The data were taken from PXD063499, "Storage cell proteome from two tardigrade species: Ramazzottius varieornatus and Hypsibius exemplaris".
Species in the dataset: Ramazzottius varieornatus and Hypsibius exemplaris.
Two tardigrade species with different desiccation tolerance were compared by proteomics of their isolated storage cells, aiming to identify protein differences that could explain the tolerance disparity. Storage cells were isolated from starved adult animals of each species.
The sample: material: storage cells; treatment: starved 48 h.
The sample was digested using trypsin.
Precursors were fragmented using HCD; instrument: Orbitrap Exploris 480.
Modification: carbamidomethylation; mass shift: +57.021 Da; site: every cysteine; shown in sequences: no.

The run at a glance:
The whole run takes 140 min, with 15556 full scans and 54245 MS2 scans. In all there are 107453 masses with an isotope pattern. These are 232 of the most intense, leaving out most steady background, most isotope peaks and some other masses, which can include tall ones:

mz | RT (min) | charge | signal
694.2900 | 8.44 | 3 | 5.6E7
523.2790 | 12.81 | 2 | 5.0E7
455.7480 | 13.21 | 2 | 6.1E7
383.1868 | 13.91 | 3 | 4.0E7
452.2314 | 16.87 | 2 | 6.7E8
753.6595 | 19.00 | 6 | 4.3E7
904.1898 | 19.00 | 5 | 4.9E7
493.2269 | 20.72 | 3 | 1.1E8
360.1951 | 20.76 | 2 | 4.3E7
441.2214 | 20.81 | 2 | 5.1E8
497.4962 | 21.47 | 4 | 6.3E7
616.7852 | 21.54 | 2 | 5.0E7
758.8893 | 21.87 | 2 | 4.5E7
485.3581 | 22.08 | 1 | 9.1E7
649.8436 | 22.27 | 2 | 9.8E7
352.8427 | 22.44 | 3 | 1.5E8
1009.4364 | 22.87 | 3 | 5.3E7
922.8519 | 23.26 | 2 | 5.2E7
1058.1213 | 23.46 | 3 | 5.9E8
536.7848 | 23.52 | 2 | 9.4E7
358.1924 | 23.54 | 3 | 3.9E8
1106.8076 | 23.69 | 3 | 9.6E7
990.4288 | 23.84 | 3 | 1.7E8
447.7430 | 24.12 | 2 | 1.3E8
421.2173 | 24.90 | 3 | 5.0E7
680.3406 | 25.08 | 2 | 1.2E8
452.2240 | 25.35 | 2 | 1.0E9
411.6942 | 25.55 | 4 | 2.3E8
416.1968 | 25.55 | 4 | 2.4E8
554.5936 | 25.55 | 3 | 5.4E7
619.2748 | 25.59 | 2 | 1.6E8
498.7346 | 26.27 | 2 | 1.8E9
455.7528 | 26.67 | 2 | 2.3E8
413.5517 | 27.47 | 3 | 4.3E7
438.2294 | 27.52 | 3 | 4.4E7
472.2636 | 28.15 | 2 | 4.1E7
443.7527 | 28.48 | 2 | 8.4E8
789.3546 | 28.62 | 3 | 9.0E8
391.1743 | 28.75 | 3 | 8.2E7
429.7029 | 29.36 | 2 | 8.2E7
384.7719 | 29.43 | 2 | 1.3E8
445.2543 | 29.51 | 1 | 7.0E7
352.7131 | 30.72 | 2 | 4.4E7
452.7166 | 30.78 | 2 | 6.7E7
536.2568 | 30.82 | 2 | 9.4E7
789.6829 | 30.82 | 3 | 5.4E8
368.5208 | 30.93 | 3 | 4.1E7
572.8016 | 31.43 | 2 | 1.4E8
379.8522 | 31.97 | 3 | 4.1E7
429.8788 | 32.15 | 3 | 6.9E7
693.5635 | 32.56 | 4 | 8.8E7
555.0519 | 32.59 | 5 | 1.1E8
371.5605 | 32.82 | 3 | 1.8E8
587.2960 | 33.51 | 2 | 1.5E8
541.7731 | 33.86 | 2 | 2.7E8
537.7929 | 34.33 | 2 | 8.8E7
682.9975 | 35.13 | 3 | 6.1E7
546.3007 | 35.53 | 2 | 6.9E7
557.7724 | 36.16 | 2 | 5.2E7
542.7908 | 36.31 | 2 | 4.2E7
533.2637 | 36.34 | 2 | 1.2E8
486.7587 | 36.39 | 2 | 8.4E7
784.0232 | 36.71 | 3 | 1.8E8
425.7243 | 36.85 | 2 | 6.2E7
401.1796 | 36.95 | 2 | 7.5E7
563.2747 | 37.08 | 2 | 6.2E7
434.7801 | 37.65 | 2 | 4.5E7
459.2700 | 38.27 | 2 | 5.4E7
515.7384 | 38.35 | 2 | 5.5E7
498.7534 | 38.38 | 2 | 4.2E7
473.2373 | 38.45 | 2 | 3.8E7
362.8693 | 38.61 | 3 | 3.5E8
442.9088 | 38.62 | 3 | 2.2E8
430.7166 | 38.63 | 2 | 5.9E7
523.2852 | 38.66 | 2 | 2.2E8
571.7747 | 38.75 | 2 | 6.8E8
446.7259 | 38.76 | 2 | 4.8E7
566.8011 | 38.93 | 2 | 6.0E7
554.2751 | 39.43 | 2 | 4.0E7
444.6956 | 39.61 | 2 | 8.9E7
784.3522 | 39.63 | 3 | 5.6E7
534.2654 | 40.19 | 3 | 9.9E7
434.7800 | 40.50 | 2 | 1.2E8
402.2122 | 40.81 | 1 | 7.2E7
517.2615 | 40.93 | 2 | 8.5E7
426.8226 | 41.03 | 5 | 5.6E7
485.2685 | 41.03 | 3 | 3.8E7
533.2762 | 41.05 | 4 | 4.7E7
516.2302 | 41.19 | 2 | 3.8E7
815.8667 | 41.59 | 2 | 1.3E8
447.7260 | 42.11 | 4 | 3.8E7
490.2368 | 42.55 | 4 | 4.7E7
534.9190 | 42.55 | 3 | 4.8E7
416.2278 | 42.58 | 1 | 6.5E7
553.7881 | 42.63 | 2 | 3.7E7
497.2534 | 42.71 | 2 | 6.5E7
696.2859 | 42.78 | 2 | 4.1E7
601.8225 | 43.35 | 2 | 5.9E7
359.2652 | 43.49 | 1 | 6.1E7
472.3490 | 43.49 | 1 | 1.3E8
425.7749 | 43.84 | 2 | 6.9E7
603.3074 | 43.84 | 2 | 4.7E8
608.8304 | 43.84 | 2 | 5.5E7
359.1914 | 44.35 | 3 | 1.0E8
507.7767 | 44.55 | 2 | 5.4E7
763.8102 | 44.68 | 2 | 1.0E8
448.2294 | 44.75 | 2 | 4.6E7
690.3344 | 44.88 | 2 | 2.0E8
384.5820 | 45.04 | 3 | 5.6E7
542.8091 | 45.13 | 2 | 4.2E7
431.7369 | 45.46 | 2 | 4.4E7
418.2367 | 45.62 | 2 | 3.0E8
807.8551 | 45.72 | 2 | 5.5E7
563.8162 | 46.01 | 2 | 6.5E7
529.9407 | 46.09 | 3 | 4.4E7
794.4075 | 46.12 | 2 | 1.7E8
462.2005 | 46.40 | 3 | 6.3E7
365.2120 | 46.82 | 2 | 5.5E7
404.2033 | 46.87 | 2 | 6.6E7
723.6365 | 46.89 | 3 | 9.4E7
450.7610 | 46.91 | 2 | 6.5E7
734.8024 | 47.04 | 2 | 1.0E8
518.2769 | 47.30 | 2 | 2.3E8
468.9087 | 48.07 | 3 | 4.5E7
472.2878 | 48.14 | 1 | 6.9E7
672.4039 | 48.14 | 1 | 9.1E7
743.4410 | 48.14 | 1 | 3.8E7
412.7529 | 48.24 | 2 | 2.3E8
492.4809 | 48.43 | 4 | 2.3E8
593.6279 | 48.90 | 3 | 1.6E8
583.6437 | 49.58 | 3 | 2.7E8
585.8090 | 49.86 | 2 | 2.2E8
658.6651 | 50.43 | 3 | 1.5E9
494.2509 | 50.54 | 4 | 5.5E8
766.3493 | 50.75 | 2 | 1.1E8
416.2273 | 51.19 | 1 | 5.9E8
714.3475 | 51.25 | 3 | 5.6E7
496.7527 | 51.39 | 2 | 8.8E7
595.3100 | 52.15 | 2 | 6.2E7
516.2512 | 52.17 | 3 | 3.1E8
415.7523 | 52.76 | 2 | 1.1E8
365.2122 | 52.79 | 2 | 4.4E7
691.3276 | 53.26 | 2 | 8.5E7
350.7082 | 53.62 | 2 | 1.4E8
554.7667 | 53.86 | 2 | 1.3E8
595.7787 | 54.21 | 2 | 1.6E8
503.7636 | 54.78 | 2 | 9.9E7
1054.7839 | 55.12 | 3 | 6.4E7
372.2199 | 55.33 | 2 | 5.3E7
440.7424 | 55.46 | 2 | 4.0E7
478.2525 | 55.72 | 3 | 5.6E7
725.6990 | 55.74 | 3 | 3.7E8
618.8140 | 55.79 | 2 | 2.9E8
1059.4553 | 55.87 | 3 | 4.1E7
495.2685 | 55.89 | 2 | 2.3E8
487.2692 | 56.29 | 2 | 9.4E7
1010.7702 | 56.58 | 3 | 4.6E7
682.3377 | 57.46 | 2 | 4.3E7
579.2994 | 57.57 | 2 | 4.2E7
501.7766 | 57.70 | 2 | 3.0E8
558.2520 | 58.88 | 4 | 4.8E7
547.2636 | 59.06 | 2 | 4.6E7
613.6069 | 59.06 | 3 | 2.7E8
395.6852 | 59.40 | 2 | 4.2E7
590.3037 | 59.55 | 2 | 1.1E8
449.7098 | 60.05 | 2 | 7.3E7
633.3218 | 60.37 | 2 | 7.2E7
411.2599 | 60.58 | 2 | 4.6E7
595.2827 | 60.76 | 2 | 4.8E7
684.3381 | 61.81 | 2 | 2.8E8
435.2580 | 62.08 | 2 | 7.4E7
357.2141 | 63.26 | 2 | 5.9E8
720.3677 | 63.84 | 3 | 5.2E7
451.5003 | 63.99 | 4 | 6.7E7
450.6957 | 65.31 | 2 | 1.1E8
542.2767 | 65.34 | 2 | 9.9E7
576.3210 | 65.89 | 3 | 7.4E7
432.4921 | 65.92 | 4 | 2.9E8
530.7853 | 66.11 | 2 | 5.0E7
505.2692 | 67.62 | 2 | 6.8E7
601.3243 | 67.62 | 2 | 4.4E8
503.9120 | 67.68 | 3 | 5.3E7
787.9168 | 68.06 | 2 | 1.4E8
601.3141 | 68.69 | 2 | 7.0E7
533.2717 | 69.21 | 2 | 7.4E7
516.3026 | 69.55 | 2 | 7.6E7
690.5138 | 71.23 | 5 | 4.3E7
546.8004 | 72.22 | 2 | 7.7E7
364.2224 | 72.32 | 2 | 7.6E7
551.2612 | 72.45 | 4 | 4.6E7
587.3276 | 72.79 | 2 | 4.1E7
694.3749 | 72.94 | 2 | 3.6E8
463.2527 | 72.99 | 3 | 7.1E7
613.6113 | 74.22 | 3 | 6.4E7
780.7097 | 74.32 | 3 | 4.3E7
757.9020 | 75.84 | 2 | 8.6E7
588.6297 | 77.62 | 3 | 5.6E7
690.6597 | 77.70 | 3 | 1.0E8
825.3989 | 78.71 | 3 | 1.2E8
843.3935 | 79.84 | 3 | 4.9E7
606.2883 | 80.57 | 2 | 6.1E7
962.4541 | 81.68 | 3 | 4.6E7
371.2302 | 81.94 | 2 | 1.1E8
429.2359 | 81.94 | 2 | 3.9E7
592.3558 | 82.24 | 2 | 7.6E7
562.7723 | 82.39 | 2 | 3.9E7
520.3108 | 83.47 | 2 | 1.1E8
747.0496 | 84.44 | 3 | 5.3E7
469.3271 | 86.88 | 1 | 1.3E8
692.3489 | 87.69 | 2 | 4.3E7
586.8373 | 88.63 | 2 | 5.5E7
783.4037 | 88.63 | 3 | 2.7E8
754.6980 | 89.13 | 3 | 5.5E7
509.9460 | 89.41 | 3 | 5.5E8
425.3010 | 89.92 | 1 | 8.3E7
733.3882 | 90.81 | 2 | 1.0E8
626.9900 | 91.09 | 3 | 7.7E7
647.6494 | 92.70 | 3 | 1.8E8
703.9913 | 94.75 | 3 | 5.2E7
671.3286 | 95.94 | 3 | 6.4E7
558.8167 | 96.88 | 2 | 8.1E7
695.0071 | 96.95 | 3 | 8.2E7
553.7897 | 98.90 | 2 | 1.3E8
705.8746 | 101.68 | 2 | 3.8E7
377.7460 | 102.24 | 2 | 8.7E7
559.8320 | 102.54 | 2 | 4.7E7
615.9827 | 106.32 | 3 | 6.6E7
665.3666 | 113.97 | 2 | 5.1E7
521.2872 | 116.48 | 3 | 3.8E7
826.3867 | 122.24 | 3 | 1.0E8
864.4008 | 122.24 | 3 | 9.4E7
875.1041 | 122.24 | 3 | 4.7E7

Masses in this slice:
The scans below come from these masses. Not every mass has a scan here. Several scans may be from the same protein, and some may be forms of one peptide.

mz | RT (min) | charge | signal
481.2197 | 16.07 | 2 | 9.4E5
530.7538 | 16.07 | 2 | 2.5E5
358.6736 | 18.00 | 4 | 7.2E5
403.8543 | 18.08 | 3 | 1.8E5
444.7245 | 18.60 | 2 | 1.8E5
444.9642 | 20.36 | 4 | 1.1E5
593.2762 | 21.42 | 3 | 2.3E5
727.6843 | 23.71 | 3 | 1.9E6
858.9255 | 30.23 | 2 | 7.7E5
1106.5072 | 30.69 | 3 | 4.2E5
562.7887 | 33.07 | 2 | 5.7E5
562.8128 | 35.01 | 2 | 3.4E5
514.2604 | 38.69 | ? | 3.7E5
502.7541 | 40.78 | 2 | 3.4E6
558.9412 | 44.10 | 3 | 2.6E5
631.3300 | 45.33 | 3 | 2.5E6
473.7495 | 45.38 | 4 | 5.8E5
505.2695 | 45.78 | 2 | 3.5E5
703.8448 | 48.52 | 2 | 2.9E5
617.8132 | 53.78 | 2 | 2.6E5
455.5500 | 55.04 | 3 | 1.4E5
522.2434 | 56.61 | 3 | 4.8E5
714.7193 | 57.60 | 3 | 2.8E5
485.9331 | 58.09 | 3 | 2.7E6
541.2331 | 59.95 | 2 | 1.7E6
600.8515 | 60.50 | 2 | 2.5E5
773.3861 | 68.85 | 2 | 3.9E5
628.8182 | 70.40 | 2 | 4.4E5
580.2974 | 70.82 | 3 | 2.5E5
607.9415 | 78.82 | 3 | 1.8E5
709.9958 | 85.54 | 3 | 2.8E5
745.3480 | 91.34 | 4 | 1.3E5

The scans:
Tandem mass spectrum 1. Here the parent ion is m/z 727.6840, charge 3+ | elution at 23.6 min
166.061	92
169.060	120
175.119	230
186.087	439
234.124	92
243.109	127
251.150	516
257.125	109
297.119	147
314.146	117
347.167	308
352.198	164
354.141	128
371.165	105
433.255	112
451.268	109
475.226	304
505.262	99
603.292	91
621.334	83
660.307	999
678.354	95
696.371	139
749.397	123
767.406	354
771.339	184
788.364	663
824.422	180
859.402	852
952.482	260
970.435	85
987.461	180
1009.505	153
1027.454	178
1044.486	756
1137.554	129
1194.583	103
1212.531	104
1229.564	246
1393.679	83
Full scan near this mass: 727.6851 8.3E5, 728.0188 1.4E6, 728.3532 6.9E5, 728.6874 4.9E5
Best candidate: LHTVSTGAGQGQGQAQGQQGDR
ID confidence: secure, 99%
Peak annotations:
| m/z | ion |
|---|---|
| 175.119 | y1 |
| 186.087 | internal GQ |
| 243.109 | internal GQG |
| 251.150 | b2 |
| 257.125 | internal QQ |
| 314.146 | internal QGQ |
| 347.167 | y3 |
| 352.198 | b3 |
| 371.165 | internal GQGQ |
| 433.255 | b4-H2O |
| 451.268 | b4 |
| 475.226 | y4 |
| 505.262 | b11++ |
| 621.334 | b6-H2O |
| 660.307 | y6 |
| 678.354 | b7-H2O |
| 696.371 | b7 |
| 749.397 | b8-H2O |
| 767.406 | b8 |
| 771.339 | y7-NH3 |
| 788.364 | y7 |
| 824.422 | b9 |
| 859.402 | y8 |
| 952.482 | b10 |
| 970.435 | y9-NH3 |
| 987.461 | y9 |
| 1009.505 | b11 |
| 1027.454 | y10-NH3 |
| 1044.486 | y10 |
| 1194.583 | b13 |
| 1212.531 | y12-NH3 |
| 1229.564 | y12 |
| 1393.679 | b15 |

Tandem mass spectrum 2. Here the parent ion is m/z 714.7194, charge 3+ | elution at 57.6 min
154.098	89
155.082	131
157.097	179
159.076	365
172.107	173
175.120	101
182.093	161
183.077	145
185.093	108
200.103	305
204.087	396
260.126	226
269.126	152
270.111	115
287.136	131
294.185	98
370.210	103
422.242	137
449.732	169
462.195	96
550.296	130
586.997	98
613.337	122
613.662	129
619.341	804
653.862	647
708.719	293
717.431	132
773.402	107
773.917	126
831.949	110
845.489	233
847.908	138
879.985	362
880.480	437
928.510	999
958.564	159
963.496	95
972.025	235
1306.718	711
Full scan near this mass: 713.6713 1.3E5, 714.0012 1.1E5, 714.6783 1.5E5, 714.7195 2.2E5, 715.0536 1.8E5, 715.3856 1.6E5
Best candidate: QASPPVQQPGGHLQTLQSIR
ID confidence: probable, 90%
Peak annotations:
| m/z | ion |
|---|---|
| 155.082 | internal PG |
| 157.097 | internal SP-CO |
| 159.076 | internal AS |
| 172.107 | a2 |
| 175.120 | y1 |
| 182.093 | b2-H2O |
| 183.077 | b2-NH3 |
| 185.093 | internal SP |
| 200.103 | b2 |
| 269.126 | b3-H2O |
| 270.111 | b3-NH3 |
| 287.136 | b3 |
| 422.242 | internal PPVQ |
| 550.296 | internal PPVQQ |
| 619.341 | y17+++ |
| 653.862 | y12++ |
| 708.719 | precursor-H2O+++ |
| 717.431 | y6 |
| 773.402 | y14-NH3++ |
| 845.489 | y7 |
| 879.985 | y16++ |
| 880.480 | y16++ 13C |
| 928.510 | y17++ |
| 958.564 | y8 |
| 963.496 | y18-NH3++ |
| 972.025 | y18++ |
| 1306.718 | y12 |

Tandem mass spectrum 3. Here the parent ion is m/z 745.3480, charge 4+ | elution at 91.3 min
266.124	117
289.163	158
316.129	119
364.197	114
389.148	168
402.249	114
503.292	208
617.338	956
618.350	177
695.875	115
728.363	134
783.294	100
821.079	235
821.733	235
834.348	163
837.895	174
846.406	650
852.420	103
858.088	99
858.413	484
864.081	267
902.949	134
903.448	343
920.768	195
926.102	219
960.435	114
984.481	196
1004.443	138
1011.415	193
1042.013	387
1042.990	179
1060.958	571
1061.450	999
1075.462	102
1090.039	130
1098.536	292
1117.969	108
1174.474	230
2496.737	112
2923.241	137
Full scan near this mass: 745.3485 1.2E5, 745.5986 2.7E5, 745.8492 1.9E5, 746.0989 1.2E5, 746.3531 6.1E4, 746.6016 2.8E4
Best candidate: SDWEAGHIDYLGEDRFDNIQNTINR
ID confidence: secure, 99%
Peak annotations:
| m/z | ion |
|---|---|
| 266.124 | internal AGH |
| 289.163 | y2 |
| 316.129 | internal WE |
| 364.197 | y6-H2O++ |
| 389.148 | b3 |
| 402.249 | y3 |
| 503.292 | y4 |
| 617.338 | y5 |
| 695.875 | y11++ |
| 728.363 | y6-NH3 |
| 783.294 | b7 |
| 821.079 | y21+++ |
| 837.895 | y14-NH3++ |
| 846.406 | y14++ |
| 864.081 | y22+++ |
| 902.949 | y15++ |
| 926.102 | y23+++ |
| 984.481 | y16++ |
| 1011.415 | b9 |
| 1042.013 | y17++ |
| 1060.958 | b18++ |
| 1090.039 | y18-NH3++ |
| 1098.536 | y18++ |
| 1174.474 | b10 |

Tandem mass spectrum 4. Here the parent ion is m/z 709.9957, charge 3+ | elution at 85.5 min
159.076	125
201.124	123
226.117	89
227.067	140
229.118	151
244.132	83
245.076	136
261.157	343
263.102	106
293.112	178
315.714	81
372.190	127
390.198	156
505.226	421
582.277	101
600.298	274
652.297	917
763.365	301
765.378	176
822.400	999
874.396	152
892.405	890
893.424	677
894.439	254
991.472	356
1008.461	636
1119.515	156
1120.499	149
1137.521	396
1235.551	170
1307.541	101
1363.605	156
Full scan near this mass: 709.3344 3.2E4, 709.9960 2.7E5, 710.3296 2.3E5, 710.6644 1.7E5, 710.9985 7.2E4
Best candidate: GKGDLEYEVEDAGLFDENK
ID confidence: secure, 99%
Peak annotations:
| m/z | ion |
|---|---|
| 201.124 | internal DL-CO |
| 226.117 | b3-NH3 |
| 227.067 | internal ED-H2O |
| 229.118 | internal DL |
| 244.132 | y2-NH3 |
| 245.076 | internal ED |
| 261.157 | y2 |
| 263.102 | internal FD |
| 293.112 | internal EY |
| 372.190 | y3-H2O |
| 390.198 | y3 |
| 505.226 | y4 |
| 600.298 | b6 |
| 652.297 | y5 |
| 763.365 | b7 |
| 765.378 | y6 |
| 822.400 | y7 |
| 874.396 | b8-H2O |
| 892.405 | b8 |
| 893.424 | y8 |
| 991.472 | b9 |
| 1008.461 | y9 |
| 1120.499 | b10 |
| 1137.521 | y10 |
| 1235.551 | b11 |
| 1363.605 | b13 |

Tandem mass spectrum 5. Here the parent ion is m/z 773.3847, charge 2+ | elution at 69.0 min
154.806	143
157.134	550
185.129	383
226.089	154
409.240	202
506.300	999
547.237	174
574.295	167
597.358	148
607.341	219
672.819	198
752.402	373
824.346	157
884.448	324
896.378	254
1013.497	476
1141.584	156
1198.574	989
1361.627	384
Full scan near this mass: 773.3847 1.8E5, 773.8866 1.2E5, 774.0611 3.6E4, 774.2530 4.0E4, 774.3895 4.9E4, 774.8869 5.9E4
Best candidate: ALYGQENYTPYVK
ID confidence: secure, 99%
Peak annotations:
| m/z | ion |
|---|---|
| 157.134 | a2 |
| 185.129 | b2 |
| 409.240 | y3 |
| 506.300 | y4 |
| 607.341 | y5 |
| 672.819 | y11-NH3++ |
| 752.402 | y6-H2O |
| 884.448 | y7 |
| 1013.497 | y8 |
| 1198.574 | y10 |
| 1361.627 | y11 |

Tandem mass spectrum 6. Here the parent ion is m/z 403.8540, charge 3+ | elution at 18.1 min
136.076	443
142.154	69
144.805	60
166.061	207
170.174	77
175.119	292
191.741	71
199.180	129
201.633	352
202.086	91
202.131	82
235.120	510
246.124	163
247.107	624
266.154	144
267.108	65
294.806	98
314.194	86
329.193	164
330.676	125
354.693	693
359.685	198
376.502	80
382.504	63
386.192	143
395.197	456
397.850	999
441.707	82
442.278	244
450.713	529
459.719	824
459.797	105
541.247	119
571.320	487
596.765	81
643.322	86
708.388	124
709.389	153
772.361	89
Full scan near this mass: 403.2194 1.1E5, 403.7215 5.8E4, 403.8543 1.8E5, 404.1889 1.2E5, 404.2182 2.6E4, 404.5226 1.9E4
Best candidate: QYEEEEARR
ID confidence: secure, 98%
Peak annotations:
| m/z | ion |
|---|---|
| 136.076 | imm. Y |
| 175.119 | y1 |
| 201.633 | y3++ |
| 266.154 | y4++ |
| 314.194 | y2-NH3 |
| 330.676 | y5++ |
| 386.192 | y6-H2O++ |
| 395.197 | y6++ |
| 397.850 | precursor-H2O+++ |
| 450.713 | y7-H2O++ |
| 459.719 | y7++ |
| 541.247 | y8++ |
| 643.322 | y5-NH3 |
| 772.361 | y6-NH3 |

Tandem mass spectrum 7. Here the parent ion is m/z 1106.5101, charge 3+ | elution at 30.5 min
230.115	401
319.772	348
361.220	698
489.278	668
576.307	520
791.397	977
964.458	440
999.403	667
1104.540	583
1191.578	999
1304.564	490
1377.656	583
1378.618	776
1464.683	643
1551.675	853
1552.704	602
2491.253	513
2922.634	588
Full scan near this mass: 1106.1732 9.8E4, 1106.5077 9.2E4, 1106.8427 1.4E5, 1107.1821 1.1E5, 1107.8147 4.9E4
Best candidate: QTSPPQQQQEQQTQQSSGESGQQSQSQSVR selected as M+1
ID confidence: probable, 85%
Other candidates: something unlisted, outside chance, 15%
Peak annotations:
| m/z | ion |
|---|---|
| 230.115 | b2 |
| 361.220 | y3 |
| 489.278 | y4 |
| 576.307 | y5 |
| 791.397 | y7 |
| 1104.540 | y10 |
| 1191.578 | y11 |
| 1377.656 | y13 |
| 1464.683 | y14 |
| 1551.675 | y15 |

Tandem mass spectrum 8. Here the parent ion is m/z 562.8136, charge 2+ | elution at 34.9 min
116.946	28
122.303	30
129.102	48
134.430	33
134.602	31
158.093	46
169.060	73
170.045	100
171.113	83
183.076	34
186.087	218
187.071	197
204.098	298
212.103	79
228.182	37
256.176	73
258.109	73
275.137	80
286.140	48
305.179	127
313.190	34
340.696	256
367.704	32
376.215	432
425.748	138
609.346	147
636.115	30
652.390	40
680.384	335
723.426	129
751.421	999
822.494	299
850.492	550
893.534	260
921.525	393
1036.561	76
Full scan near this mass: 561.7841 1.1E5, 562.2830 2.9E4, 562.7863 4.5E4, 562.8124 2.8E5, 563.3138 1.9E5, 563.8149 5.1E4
Best candidate: RVPQGAAAVANA
ID confidence: secure, 99%
Peak annotations:
| m/z | ion |
|---|---|
| 171.113 | internal AV |
| 186.087 | y2-H2O |
| 187.071 | y2-NH3 |
| 204.098 | y2 |
| 228.182 | a2 |
| 256.176 | b2 |
| 258.109 | y3-NH3 |
| 275.137 | y3 |
| 305.179 | b6++ |
| 340.696 | b7++ |
| 367.704 | b8-NH3++ |
| 376.215 | b8++ |
| 425.748 | b9++ |
| 609.346 | b6 |
| 652.390 | a7 |
| 680.384 | b7 |
| 723.426 | a8 |
| 751.421 | b8 |
| 822.494 | a9 |
| 850.492 | b9 |
| 893.534 | a10 |
| 921.525 | b10 |

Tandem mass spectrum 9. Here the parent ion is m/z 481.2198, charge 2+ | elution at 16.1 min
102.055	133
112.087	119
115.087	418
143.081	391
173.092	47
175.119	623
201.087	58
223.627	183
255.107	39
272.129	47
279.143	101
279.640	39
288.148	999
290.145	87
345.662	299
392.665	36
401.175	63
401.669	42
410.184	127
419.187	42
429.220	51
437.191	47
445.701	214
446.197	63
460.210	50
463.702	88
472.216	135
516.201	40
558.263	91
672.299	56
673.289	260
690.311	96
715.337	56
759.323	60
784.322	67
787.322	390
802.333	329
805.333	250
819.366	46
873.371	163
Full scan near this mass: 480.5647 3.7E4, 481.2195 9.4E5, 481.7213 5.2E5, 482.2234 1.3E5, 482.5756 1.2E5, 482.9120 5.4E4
Best candidate: AAEDERDR
ID confidence: secure, 99%
Peak annotations:
| m/z | ion |
|---|---|
| 102.055 | imm. E |
| 112.087 | imm. R-NH3 |
| 115.087 | a2 |
| 143.081 | b2 |
| 173.092 | internal AE-CO |
| 175.119 | y1 |
| 201.087 | internal AE |
| 279.143 | y4-H2O++ |
| 288.148 | y4++ |
| 290.145 | y2 |
| 345.662 | y5++ |
| 401.175 | y6-H2O++ |
| 401.669 | y6-NH3++ |
| 410.184 | y6++ |
| 429.220 | y3-NH3 |
| 437.191 | y7-NH3++ |
| 445.701 | y7++ |
| 472.216 | precursor-H2O++ |
| 516.201 | internal DERD |
| 558.263 | y4-NH3 |
| 672.299 | b6 |
| 673.289 | y5-NH3 |
| 690.311 | y5 |
| 759.323 | a7 |
| 787.322 | b7 |
| 802.333 | y6-NH3 |
| 819.366 | y6 |
| 873.371 | y7-NH3 |

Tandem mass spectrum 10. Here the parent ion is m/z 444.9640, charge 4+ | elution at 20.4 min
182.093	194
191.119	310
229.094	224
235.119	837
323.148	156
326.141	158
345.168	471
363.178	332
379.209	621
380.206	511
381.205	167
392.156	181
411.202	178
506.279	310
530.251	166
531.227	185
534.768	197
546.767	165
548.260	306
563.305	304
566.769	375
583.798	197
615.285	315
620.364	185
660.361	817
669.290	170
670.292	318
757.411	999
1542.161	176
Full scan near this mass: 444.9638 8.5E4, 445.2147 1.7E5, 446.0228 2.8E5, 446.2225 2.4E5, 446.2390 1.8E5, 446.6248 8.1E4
Best candidate: HPQQGPGGNM(ox)PPGPPRH
ID confidence: secure, 99%
Peak annotations:
| m/z | ion |
|---|---|
| 182.093 | b3++ |
| 229.094 | internal GGN |
| 235.119 | b2 |
| 345.168 | b3-H2O |
| 363.178 | b3 |
| 379.209 | y7++ |
| 411.202 | internal PQQG |
| 506.279 | y4 |
| 530.251 | b5-H2O |
| 531.227 | b5-NH3 |
| 534.768 | y11-CH4SO++ |
| 548.260 | b5 |
| 563.305 | y5 |
| 566.769 | y11++ |
| 660.361 | y6 |
| 757.411 | y7 |

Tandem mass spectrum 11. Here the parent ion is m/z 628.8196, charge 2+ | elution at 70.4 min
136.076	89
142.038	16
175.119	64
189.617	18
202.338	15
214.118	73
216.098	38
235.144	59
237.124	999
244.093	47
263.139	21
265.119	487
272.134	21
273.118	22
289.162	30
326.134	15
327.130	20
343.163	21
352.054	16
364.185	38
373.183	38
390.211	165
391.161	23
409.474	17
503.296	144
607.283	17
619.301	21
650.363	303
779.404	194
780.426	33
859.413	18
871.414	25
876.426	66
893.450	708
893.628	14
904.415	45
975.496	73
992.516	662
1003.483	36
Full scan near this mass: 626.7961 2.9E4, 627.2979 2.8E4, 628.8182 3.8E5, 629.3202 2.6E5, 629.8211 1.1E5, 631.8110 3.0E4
Best candidate: TYVNEFITNR
ID confidence: secure, 99%
Peak annotations:
| m/z | ion |
|---|---|
| 136.076 | imm. Y |
| 175.119 | y1 |
| 214.118 | internal VN |
| 216.098 | internal TN |
| 235.144 | internal YV-CO |
| 237.124 | a2 |
| 244.093 | internal NE |
| 263.139 | internal YV |
| 265.119 | b2 |
| 272.134 | y2-NH3 |
| 289.162 | y2 |
| 343.163 | internal VNE |
| 364.185 | b3 |
| 373.183 | y3-NH3 |
| 390.211 | y3 |
| 391.161 | internal NEF |
| 503.296 | y4 |
| 650.363 | y5 |
| 779.404 | y6 |
| 876.426 | y7-NH3 |
| 893.450 | y7 |
| 975.496 | y8-NH3 |
| 992.516 | y8 |

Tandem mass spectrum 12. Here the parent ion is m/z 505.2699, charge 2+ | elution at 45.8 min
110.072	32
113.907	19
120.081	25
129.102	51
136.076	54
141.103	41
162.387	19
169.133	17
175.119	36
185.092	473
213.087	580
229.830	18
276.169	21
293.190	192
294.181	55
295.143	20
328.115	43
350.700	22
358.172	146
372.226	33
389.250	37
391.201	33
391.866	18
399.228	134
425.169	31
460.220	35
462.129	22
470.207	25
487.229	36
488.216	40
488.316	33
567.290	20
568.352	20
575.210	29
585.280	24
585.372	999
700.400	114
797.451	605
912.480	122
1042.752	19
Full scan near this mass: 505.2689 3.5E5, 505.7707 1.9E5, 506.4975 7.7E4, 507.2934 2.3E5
Best candidate: PDPDPVLTR
ID confidence: secure, 99%
Peak annotations:
| m/z | ion |
|---|---|
| 175.119 | y1 |
| 185.092 | a2 |
| 213.087 | b2 |
| 276.169 | y2 |
| 293.190 | y5++ |
| 328.115 | internal DPD |
| 350.700 | y6++ |
| 372.226 | y3-NH3 |
| 389.250 | y3 |
| 399.228 | y7++ |
| 425.169 | b4 |
| 488.316 | y4 |
| 585.372 | y5 |
| 700.400 | y6 |
| 797.451 | y7 |
| 912.480 | y8 |

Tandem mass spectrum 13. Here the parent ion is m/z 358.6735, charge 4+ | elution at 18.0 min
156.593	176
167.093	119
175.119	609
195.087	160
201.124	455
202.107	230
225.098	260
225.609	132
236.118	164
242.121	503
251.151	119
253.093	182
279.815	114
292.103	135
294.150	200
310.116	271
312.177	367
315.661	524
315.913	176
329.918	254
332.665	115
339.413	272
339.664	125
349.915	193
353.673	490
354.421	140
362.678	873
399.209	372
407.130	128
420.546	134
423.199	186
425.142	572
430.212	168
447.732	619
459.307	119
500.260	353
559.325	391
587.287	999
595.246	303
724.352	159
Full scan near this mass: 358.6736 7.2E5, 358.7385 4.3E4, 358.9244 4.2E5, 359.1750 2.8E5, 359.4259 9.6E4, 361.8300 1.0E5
Best candidate: DGHDIGLHSTSHR
ID confidence: secure, 99%
Peak annotations:
| m/z | ion |
|---|---|
| 156.593 | y2++ |
| 167.093 | internal GH-CO |
| 175.119 | y1 |
| 195.087 | internal GH |
| 225.098 | internal HS |
| 242.121 | y6+++ |
| 251.151 | internal LH |
| 253.093 | internal HD |
| 279.815 | y7+++ |
| 292.103 | b3-H2O |
| 294.150 | y5++ |
| 310.116 | b3 |
| 312.177 | y2 |
| 315.661 | y11++++ |
| 315.913 | y11++++ 13C |
| 329.918 | y12++++ |
| 353.673 | y6-H2O++ |
| 354.421 | precursor-NH3++++ |
| 362.678 | y6++ |
| 399.209 | y3 |
| 407.130 | b4-H2O |
| 420.546 | y11+++ |
| 423.199 | b8++ |
| 425.142 | b4 |
| 447.732 | y8++ |
| 500.260 | y4 |
| 587.287 | y5 |
| 595.246 | b6 |
| 724.352 | y6 |

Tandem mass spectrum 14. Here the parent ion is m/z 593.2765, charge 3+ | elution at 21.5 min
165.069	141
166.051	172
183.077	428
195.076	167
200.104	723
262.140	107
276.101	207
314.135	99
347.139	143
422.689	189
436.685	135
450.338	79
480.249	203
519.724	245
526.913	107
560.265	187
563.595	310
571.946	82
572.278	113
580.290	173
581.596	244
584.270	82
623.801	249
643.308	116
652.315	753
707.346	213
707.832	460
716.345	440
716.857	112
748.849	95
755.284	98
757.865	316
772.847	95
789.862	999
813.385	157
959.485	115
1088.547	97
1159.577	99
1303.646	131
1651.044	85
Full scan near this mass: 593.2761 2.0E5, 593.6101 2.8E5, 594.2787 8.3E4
Best candidate: AQM(ox)QGSAEGDRLQQDK
ID confidence: secure, 99%
Peak annotations:
| m/z | ion |
|---|---|
| 183.077 | b2-NH3 |
| 200.104 | b2 |
| 262.140 | y2 |
| 276.101 | internal QM(ox) |
| 347.139 | b3 |
| 480.249 | y8++ |
| 526.913 | y14+++ |
| 571.946 | precursor-CH4SO+++ |
| 572.278 | precursor-CH4SO+++ 13C |
| 580.290 | y10++ |
| 623.801 | y11++ |
| 643.308 | y12-H2O++ |
| 652.315 | y12++ |
| 707.346 | y13-H2O++ |
| 707.832 | y13-NH3++ |
| 716.345 | y13++ |
| 757.865 | y14-CH4SO++ |
| 789.862 | y14++ |
| 959.485 | y8 |
| 1088.547 | y9 |
| 1159.577 | y10 |

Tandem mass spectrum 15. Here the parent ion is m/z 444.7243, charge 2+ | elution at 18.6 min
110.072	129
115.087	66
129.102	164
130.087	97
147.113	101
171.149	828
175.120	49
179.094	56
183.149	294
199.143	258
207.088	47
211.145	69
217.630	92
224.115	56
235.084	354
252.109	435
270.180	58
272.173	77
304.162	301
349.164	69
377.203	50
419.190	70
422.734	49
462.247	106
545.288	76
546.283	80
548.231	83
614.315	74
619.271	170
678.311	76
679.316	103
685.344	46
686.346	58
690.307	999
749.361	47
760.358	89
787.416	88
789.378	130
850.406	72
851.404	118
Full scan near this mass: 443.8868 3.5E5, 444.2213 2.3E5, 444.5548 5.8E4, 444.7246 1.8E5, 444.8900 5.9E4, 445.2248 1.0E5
Best candidate: VVAAEDER
ID confidence: secure, 99%
Peak annotations:
| m/z | ion |
|---|---|
| 171.149 | a2 |
| 175.120 | y1 |
| 199.143 | b2 |
| 270.180 | b3 |
| 304.162 | y2 |
| 419.190 | y3 |
| 548.231 | y4 |
| 619.271 | y5 |
| 690.307 | y6 |
| 789.378 | y7 |

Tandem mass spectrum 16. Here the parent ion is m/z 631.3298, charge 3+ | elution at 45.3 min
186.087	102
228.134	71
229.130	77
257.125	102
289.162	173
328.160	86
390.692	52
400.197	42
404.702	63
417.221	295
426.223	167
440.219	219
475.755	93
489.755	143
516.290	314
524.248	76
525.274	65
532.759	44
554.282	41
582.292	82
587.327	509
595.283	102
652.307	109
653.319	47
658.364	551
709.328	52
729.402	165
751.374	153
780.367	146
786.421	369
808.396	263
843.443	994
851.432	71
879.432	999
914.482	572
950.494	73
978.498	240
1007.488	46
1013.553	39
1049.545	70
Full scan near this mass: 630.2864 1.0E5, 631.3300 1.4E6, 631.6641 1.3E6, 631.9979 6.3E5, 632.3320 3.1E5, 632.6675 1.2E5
Best candidate: VESHAAGVGAVAGGAAAVQGGR
ID confidence: secure, 99%
Peak annotations:
| m/z | ion |
|---|---|
| 186.087 | internal QG |
| 228.134 | internal VQ |
| 257.125 | internal AGGA |
| 289.162 | y3 |
| 400.197 | y4-NH3 |
| 404.702 | b9++ |
| 417.221 | y4 |
| 440.219 | b10++ |
| 489.755 | b11++ |
| 516.290 | y5 |
| 524.248 | b5 |
| 525.274 | b12++ |
| 582.292 | b14++ |
| 587.327 | y6 |
| 595.283 | b6 |
| 652.307 | b7 |
| 658.364 | y7 |
| 729.402 | y8 |
| 751.374 | b8 |
| 786.421 | y9 |
| 808.396 | b9 |
| 843.443 | y10 |
| 851.432 | a10 |
| 879.432 | b10 |
| 914.482 | y11 |
| 978.498 | b11 |
| 1013.553 | y12 |
| 1049.545 | b12 |

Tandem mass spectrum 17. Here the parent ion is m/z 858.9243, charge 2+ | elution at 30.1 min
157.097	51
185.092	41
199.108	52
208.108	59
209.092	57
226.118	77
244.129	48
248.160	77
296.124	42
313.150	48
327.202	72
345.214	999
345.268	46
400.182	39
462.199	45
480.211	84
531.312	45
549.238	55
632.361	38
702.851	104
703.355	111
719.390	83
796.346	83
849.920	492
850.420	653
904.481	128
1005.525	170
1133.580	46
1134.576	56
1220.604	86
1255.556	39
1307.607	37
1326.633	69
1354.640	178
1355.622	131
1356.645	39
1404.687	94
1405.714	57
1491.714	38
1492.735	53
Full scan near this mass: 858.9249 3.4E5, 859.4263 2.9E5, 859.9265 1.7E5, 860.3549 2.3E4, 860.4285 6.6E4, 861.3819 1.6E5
Best candidate: QPSPSSQTGQSTSVPTK
ID confidence: secure, 99%
Peak annotations:
| m/z | ion |
|---|---|
| 157.097 | internal PS-CO |
| 185.092 | internal PS |
| 199.108 | internal PT |
| 208.108 | b2-H2O |
| 209.092 | b2-NH3 |
| 226.118 | b2 |
| 248.160 | y2 |
| 296.124 | b3-NH3 |
| 313.150 | b3 |
| 327.202 | y3-H2O |
| 345.214 | y3 |
| 400.182 | internal PSSQ |
| 480.211 | b5-NH3 |
| 531.312 | y5 |
| 632.361 | y6 |
| 702.851 | y14++ |
| 703.355 | y14++ 13C |
| 719.390 | y7 |
| 796.346 | b8-NH3 |
| 849.920 | precursor-H2O++ |
| 850.420 | precursor-NH3++ |
| 904.481 | y9 |
| 1005.525 | y10 |
| 1133.580 | y11 |
| 1134.576 | y11 13C |
| 1220.604 | y12 |
| 1255.556 | b13-H2O |
| 1355.622 | b14-NH3 |
| 1404.687 | y14 |
| 1491.714 | y15 |

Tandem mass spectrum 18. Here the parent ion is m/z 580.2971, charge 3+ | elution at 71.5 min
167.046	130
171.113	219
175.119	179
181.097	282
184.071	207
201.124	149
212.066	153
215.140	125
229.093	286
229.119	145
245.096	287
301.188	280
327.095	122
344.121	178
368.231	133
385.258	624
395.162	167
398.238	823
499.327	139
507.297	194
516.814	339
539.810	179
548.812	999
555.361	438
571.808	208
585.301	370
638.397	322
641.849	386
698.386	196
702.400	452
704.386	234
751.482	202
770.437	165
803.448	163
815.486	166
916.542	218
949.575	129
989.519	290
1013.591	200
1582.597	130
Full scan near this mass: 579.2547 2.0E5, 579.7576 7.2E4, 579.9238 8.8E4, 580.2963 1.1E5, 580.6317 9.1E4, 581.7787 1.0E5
Best candidate: NNDILFDHTISAPPGK
ID confidence: probable, 90%
Peak annotations:
| m/z | ion |
|---|---|
| 212.066 | b2-NH3 |
| 229.093 | b2 |
| 301.188 | y3 |
| 327.095 | b3-NH3 |
| 344.121 | b3 |
| 398.238 | y4 |
| 585.301 | y11++ |
| 641.849 | y12++ |
| 698.386 | y13++ |
| 770.437 | y8 |

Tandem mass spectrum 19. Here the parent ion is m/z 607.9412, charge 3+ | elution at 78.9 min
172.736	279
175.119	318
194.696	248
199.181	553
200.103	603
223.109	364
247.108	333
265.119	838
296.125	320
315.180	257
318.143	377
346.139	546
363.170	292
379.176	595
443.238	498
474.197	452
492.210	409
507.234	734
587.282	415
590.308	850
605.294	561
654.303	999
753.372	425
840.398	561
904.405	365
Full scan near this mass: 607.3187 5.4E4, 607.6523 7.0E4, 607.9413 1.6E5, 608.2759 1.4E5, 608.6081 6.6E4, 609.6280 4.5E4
Best candidate: EYAQIPSESYFQGM(ox)R
ID confidence: secure, 98%
Peak annotations:
| m/z | ion |
|---|---|
| 175.119 | y1 |
| 200.103 | internal AQ |
| 265.119 | a2 |
| 315.180 | y3-CH4SO |
| 346.139 | b3-H2O |
| 363.170 | internal YAQ |
| 379.176 | y3 |
| 443.238 | y4-CH4SO |
| 474.197 | b4-H2O |
| 492.210 | b4 |
| 507.234 | y4 |
| 587.282 | b5-H2O |
| 590.308 | y5-CH4SO |
| 605.294 | b5 |
| 654.303 | y5 |
| 753.372 | y6-CH4SO |
| 840.398 | y7-CH4SO |
| 904.405 | y7 |

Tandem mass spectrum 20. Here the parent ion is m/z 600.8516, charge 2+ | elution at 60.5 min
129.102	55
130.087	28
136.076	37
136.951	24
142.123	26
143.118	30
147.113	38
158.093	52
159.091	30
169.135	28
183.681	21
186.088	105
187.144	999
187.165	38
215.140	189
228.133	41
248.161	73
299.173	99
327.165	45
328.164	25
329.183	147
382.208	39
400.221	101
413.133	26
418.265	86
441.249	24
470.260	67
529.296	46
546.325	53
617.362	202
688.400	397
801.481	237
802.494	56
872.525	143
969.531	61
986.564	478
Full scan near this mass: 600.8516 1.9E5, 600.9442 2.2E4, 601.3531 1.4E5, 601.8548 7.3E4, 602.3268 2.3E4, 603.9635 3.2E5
Best candidate: TINALAAQGLTK
ID confidence: secure, 99%
Peak annotations:
| m/z | ion |
|---|---|
| 129.102 | y1-H2O |
| 130.087 | y1-NH3 |
| 147.113 | y1 |
| 158.093 | internal NA-CO |
| 186.088 | internal NA |
| 187.144 | a2 |
| 215.140 | b2 |
| 228.133 | internal IN |
| 248.161 | y2 |
| 299.173 | internal INA |
| 328.164 | internal AAQG |
| 329.183 | b3 |
| 382.208 | b4-H2O |
| 400.221 | b4 |
| 418.265 | y4 |
| 529.296 | y5-NH3 |
| 546.325 | y5 |
| 617.362 | y6 |
| 688.400 | y7 |
| 801.481 | y8 |
| 872.525 | y9 |
| 969.531 | y10-NH3 |
| 986.564 | y10 |

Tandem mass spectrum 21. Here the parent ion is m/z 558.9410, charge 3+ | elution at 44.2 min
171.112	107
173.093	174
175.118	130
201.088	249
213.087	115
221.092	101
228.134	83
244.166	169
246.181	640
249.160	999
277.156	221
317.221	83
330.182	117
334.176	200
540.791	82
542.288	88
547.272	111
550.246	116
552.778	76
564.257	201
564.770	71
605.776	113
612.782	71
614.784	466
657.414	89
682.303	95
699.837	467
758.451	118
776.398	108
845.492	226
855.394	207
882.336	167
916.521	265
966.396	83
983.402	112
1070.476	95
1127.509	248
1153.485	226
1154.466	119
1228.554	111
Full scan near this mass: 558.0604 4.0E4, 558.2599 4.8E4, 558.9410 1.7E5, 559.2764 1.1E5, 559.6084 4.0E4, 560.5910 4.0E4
Best candidate: LYGLTGSQGNHGEDVK
ID confidence: secure, 99%
Peak annotations:
| m/z | ion |
|---|---|
| 171.112 | internal GL |
| 221.092 | internal YG |
| 246.181 | y2 |
| 249.160 | a2 |
| 277.156 | b2 |
| 334.176 | b3 |
| 547.272 | y5 |
| 564.257 | y11++ |
| 564.770 | b11++ |
| 605.776 | y12-H2O++ |
| 614.784 | y12++ |
| 699.837 | y14++ |
| 855.394 | y8 |
| 1070.476 | y10 |
| 1127.509 | y11 |
| 1228.554 | y12 |

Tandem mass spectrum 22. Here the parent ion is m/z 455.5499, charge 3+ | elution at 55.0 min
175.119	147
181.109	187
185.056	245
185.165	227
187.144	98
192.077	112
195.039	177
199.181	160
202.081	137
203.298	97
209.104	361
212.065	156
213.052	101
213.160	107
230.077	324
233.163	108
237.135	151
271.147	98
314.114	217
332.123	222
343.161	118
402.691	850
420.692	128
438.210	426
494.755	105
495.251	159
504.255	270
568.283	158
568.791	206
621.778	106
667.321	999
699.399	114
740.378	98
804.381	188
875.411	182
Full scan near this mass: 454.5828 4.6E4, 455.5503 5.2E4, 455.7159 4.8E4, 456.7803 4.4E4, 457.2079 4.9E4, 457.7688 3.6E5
Best candidate: DNFLAHYNTNR
ID confidence: secure, 99%
Peak annotations:
| m/z | ion |
|---|---|
| 175.119 | y1 |
| 181.109 | internal AH-CO |
| 202.081 | a2 |
| 209.104 | internal AH |
| 212.065 | b2-H2O |
| 213.052 | b2-NH3 |
| 230.077 | b2 |
| 402.691 | y6++ |
| 438.210 | y7++ |
| 494.755 | y8++ |
| 504.255 | y4 |
| 568.283 | y9++ |
| 667.321 | y5 |
| 804.381 | y6 |
| 875.411 | y7 |

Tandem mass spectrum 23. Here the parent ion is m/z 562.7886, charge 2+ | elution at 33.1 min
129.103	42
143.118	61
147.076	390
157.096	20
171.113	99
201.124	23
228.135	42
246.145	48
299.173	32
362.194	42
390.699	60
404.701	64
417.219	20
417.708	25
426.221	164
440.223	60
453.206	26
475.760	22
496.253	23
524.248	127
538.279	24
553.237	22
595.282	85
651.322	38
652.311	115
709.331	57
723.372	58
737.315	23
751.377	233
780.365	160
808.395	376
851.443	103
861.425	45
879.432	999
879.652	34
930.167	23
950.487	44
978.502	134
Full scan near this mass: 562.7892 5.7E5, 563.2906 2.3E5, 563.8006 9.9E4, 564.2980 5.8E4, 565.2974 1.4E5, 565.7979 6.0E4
Against scan 16, this peptide measures about 767.40 Da lighter. The peaks in common include scan 16's b6, b7, b8, b9, b9++, b10, b10++ and b11. Shifted by that mass: scan 16's y11 to 147.076 (y2 here), y12 to 246.145 (y3 here).
Best candidate: VESHAAGVGAVAG
ID confidence: secure, 99%
Peak annotations:
| m/z | ion |
|---|---|
| 129.103 | internal GV-CO |
| 143.118 | internal AV-CO |
| 147.076 | y2 |
| 157.096 | internal GV |
| 171.113 | internal AV |
| 201.124 | a2 |
| 228.135 | y3-H2O |
| 246.145 | y3 |
| 299.173 | y4-H2O |
| 404.701 | b9++ |
| 440.223 | b10++ |
| 453.206 | b4 |
| 496.253 | a5 |
| 524.248 | b5 |
| 595.282 | b6 |
| 652.311 | b7 |
| 751.377 | b8 |
| 808.395 | b9 |
| 851.443 | a10 |
| 861.425 | b10-H2O |
| 879.432 | b10 |
| 978.502 | b11 |

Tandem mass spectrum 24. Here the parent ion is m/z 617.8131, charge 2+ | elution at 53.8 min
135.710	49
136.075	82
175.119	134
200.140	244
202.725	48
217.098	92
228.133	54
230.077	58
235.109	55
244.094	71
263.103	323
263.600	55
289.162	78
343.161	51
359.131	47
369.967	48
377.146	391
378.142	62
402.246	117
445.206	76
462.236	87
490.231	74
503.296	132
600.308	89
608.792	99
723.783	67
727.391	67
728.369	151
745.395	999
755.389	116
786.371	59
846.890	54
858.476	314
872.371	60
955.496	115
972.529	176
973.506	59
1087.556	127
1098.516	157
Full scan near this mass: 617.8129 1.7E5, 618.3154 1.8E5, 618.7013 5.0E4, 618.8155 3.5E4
Compared with scan 3, the neutral mass is about 1743.75 Da lighter. Recurring here: that scan's y2, y3 and y4.
Best candidate: FDNIQNTINR
ID confidence: secure, 99%
Peak annotations:
| m/z | ion |
|---|---|
| 175.119 | y1 |
| 200.140 | internal NI-CO |
| 228.133 | internal NI |
| 230.077 | internal DN |
| 235.109 | a2 |
| 263.103 | b2 |
| 289.162 | y2 |
| 343.161 | internal DNI |
| 359.131 | b3-H2O |
| 377.146 | b3 |
| 402.246 | y3 |
| 462.236 | a4 |
| 490.231 | b4 |
| 503.296 | y4 |
| 600.308 | y5-NH3 |
| 727.391 | y6-H2O |
| 728.369 | y6-NH3 |
| 745.395 | y6 |
| 858.476 | y7 |
| 955.496 | y8-NH3 |
| 972.529 | y8 |
| 1087.556 | y9 |

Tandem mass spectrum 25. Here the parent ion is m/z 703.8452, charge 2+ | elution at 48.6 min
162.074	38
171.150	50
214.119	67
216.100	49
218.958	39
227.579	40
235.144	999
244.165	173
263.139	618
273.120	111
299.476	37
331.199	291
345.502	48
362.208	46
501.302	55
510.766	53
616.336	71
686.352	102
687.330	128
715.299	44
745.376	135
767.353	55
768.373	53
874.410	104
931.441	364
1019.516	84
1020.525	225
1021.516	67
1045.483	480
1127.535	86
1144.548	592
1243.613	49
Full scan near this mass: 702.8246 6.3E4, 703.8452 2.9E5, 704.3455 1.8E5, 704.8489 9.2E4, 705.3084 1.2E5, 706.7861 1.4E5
Best candidate: YVVNGEEDAVSPK
ID confidence: secure, 99%
Peak annotations:
| m/z | ion |
|---|---|
| 214.119 | internal VN |
| 235.144 | a2 |
| 244.165 | y2 |
| 263.139 | b2 |
| 331.199 | y3 |
| 362.208 | b3 |
| 501.302 | y5 |
| 616.336 | y6 |
| 745.376 | y7 |
| 874.410 | y8 |
| 931.441 | y9 |
| 1045.483 | y10 |
| 1127.535 | y11-NH3 |
| 1144.548 | y11 |
| 1243.613 | y12 |

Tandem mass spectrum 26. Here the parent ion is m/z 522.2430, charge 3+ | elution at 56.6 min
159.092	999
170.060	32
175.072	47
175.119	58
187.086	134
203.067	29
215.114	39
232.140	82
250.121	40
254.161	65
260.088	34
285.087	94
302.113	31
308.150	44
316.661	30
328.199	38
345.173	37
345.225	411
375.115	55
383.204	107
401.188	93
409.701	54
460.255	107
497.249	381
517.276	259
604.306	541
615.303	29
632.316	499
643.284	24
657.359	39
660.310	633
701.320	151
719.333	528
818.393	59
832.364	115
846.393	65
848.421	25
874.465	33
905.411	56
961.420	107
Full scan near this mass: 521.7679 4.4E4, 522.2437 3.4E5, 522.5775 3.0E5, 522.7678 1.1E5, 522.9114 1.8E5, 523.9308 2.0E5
Best candidate: RPENYWDSGDIGR
ID confidence: secure, 99%
Peak annotations:
| m/z | ion |
|---|---|
| 159.092 | imm. W |
| 175.072 | internal DS-CO |
| 175.119 | y1 |
| 203.067 | internal DS |
| 215.114 | y2-NH3 |
| 232.140 | y2 |
| 254.161 | b2 |
| 260.088 | internal DSG |
| 302.113 | internal WD |
| 328.199 | y3-NH3 |
| 345.225 | y3 |
| 375.115 | internal DSGD |
| 383.204 | b3 |
| 460.255 | y4 |
| 497.249 | b4 |
| 517.276 | y5 |
| 604.306 | y6 |
| 632.316 | a5 |
| 643.284 | b5-NH3 |
| 660.310 | b5 |
| 701.320 | y7-H2O |
| 719.333 | y7 |
| 818.393 | a6 |
| 846.393 | b6 |
| 905.411 | y8 |
| 961.420 | b7 |

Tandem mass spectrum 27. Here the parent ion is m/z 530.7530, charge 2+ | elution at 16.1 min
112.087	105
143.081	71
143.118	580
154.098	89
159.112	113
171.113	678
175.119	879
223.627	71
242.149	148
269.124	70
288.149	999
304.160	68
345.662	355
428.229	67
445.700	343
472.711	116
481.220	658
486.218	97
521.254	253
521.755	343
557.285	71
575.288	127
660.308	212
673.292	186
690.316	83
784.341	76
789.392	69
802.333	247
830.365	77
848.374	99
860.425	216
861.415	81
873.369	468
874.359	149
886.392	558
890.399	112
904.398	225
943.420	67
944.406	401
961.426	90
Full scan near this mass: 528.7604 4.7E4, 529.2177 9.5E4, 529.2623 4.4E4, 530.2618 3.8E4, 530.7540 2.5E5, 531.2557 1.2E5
Relative to scan 9, the neutral mass is about 99.07 Da heavier. The two peak together, so the shorter may have broken off the longer in the ion source. Shared peaks include scan 9's y1, y4++, y5, y5++ and y7++. Shifted by that mass: that scan's b2 to 242.149 (b3 here), b7 to 886.392 (b8 here).
Best candidate: VAAEDERDR
ID confidence: secure, 99%
Peak annotations:
| m/z | ion |
|---|---|
| 112.087 | imm. R-NH3 |
| 143.081 | internal AA |
| 143.118 | a2 |
| 171.113 | b2 |
| 175.119 | y1 |
| 242.149 | b3 |
| 288.149 | y4++ |
| 345.662 | y5++ |
| 428.229 | y3-H2O |
| 445.700 | y7++ |
| 472.711 | y8-NH3++ |
| 481.220 | y8++ |
| 486.218 | b5 |
| 521.755 | precursor-H2O++ |
| 557.285 | y4-H2O |
| 575.288 | y4 |
| 673.292 | y5-NH3 |
| 690.316 | y5 |
| 802.333 | y6-NH3 |
| 873.369 | y7-NH3 |
| 886.392 | b8 |
| 890.399 | y7 |
| 943.420 | y8-H2O |
| 944.406 | y8-NH3 |
| 961.426 | y8 |

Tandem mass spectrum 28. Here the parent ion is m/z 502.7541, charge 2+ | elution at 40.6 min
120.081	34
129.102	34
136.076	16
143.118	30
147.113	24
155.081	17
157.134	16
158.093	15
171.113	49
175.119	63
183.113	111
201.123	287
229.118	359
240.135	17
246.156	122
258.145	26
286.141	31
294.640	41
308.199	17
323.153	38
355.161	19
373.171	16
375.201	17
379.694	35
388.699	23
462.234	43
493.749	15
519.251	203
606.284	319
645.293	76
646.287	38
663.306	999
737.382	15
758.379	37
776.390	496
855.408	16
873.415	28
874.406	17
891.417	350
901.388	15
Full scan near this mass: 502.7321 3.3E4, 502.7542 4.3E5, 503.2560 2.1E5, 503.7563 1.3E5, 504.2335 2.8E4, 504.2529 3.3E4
Best candidate: LDLGSGSEAR
ID confidence: secure, 99%
Peak annotations:
| m/z | ion |
|---|---|
| 143.118 | internal LG-CO |
| 158.093 | y1-NH3 |
| 171.113 | internal LG |
| 175.119 | y1 |
| 201.123 | a2 |
| 229.118 | b2 |
| 240.135 | internal LGS-H2O |
| 246.156 | y2 |
| 258.145 | internal LGS |
| 286.141 | internal DLG |
| 294.640 | y6-H2O++ |
| 323.153 | y7-H2O++ |
| 373.171 | internal DLGS |
| 375.201 | y3 |
| 379.694 | y8-H2O++ |
| 388.699 | y8++ |
| 462.234 | y4 |
| 493.749 | precursor-H2O++ |
| 519.251 | y5 |
| 606.284 | y6 |
| 645.293 | y7-H2O |
| 663.306 | y7 |
| 758.379 | y8-H2O |
| 776.390 | y8 |
| 873.415 | y9-H2O |
| 891.417 | y9 |

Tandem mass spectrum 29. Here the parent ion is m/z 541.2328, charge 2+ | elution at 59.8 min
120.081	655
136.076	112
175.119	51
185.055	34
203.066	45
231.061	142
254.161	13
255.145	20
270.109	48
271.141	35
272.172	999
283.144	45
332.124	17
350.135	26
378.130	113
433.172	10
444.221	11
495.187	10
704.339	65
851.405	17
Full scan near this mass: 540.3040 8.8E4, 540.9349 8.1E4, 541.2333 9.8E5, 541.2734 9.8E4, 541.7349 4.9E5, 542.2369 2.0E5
Best candidate: DDFYPGDPR
ID confidence: secure, 99%
Peak annotations:
| m/z | ion |
|---|---|
| 120.081 | imm. F |
| 136.076 | imm. Y |
| 175.119 | y1 |
| 203.066 | a2 |
| 231.061 | b2 |
| 254.161 | y2-H2O |
| 255.145 | y2-NH3 |
| 270.109 | internal PGD |
| 271.141 | y5++ |
| 272.172 | y2 |
| 350.135 | a3 |
| 378.130 | b3 |
| 433.172 | internal YPGD |
| 444.221 | y4 |
| 704.339 | y6 |
| 851.405 | y7 |

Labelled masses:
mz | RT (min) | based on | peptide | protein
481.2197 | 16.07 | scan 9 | AAEDERDR | glycogenin glucosyltransferase (A0A1D1VGA2)
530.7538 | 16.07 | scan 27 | VAAEDERDR | glycogenin glucosyltransferase (A0A1D1VGA2)
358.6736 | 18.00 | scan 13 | DGHDIGLHSTSHR | Chitin-binding type-2 domain-containing protein (A0A1D1UTU5)
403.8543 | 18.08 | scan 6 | QYEEEEARR | G-protein coupled receptors family 2 profile 1 domain-containing protein (A0A1D1UZI7)
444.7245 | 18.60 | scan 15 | VVAAEDER | glycogenin glucosyltransferase (A0A1D1VGA2)
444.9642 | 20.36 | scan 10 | HPQQGPGGNM(ox)PPGPPRH | glycogenin glucosyltransferase (A0A1D1VGA2)
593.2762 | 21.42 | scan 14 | AQM(ox)QGSAEGDRLQQDK | Mannosylglycerate hydrolase MGH1-like glycoside hydrolase domain-containing protein (A0A1D1VLK7)
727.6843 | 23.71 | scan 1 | LHTVSTGAGQGQGQAQGQQGDR | glycogenin glucosyltransferase (A0A1D1VGA2)
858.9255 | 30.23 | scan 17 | QPSPSSQTGQSTSVPTK | glycogenin glucosyltransferase (A0A1D1VGA2)
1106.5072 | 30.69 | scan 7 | QTSPPQQQQEQQTQQSSGESGQQSQSQSVR selected as M+1 | glycogenin glucosyltransferase (A0A1D1VGA2)
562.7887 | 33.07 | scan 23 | VESHAAGVGAVAG | glycogenin glucosyltransferase (A0A1D1VGA2)
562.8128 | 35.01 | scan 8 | RVPQGAAAVANA | Chitin-binding type-2 domain-containing protein (A0A1D1UTU5)
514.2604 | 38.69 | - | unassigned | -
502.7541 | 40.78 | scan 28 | LDLGSGSEAR | glycogenin glucosyltransferase (A0A1D1VGA2)
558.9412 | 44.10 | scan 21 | LYGLTGSQGNHGEDVK | Mannosylglycerate hydrolase MGH1-like glycoside hydrolase domain-containing protein (A0A1D1VLK7)
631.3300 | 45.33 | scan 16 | VESHAAGVGAVAGGAAAVQGGR | glycogenin glucosyltransferase (A0A1D1VGA2)
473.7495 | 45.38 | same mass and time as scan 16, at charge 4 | VESHAAGVGAVAGGAAAVQGGR | glycogenin glucosyltransferase (A0A1D1VGA2)
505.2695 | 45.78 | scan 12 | PDPDPVLTR | Chitin-binding type-2 domain-containing protein (A0A1D1UTU5)
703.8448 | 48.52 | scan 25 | YVVNGEEDAVSPK | Mannosylglycerate hydrolase MGH1-like glycoside hydrolase domain-containing protein (A0A1D1VLK7)
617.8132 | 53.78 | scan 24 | FDNIQNTINR | glycogenin glucosyltransferase (A0A1D1VGA2)
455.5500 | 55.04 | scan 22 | DNFLAHYNTNR | Chitin-binding type-2 domain-containing protein (A0A1D1UTU5)
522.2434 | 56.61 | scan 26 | RPENYWDSGDIGR | Chitin-binding type-2 domain-containing protein (A0A1D1UTU5)
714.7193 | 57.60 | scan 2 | QASPPVQQPGGHLQTLQSIR | glycogenin glucosyltransferase (A0A1D1VGA2)
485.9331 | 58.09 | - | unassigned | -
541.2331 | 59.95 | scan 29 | DDFYPGDPR | glycogenin glucosyltransferase (A0A1D1VGA2)
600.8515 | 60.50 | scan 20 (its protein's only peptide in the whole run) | TINALAAQGLTK | EB domain-containing protein (A0A1D1UX78) (rests on one peptide)
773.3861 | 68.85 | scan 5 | ALYGQENYTPYVK | Mannosylglycerate hydrolase MGH1-like glycoside hydrolase domain-containing protein (A0A1D1VLK7)
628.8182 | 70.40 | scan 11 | TYVNEFITNR | Chitin-binding type-2 domain-containing protein (A0A1D1UTU5)
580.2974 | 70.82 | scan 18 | NNDILFDHTISAPPGK | Chitin-binding type-2 domain-containing protein (A0A1D1UTU5)
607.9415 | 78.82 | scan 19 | EYAQIPSESYFQGM(ox)R | Chitin-binding type-2 domain-containing protein (A0A1D1UTU5)
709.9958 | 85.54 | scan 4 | GKGDLEYEVEDAGLFDENK | Mannosylglycerate hydrolase MGH1-like glycoside hydrolase domain-containing protein (A0A1D1VLK7)
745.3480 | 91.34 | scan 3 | SDWEAGHIDYLGEDRFDNIQNTINR | glycogenin glucosyltransferase (A0A1D1VGA2)

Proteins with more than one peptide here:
- Scans 1, 2, 3, 7, 9, 10, 15, 16, 17, 23, 24, 27, 28 and 29: 14 peptides of glycogenin glucosyltransferase (RvY_10136-1, A0A1D1VGA2). These scans cover residues 268-277, 289-313, 347-398, 430-446, 451-502, 687-695 and 706-722 of its 722 residues.
- Scans 4, 5, 14, 21 and 25: 5 peptides of Mannosylglycerate hydrolase MGH1-like glycoside hydrolase domain-containing protein (RvY_13039-1, A0A1D1VLK7). These scans cover residues 5-20, 100-115, 154-172, 276-288 and 294-306 of its 911 residues.
- Scans 8, 11, 12, 13, 18, 19, 22 and 26: 8 peptides of Chitin-binding type-2 domain-containing protein (RvY_05058-1, A0A1D1UTU5). These scans cover residues 22-30, 255-290, 295-309, 326-341, 416-426 and 592-603 of its 603 residues.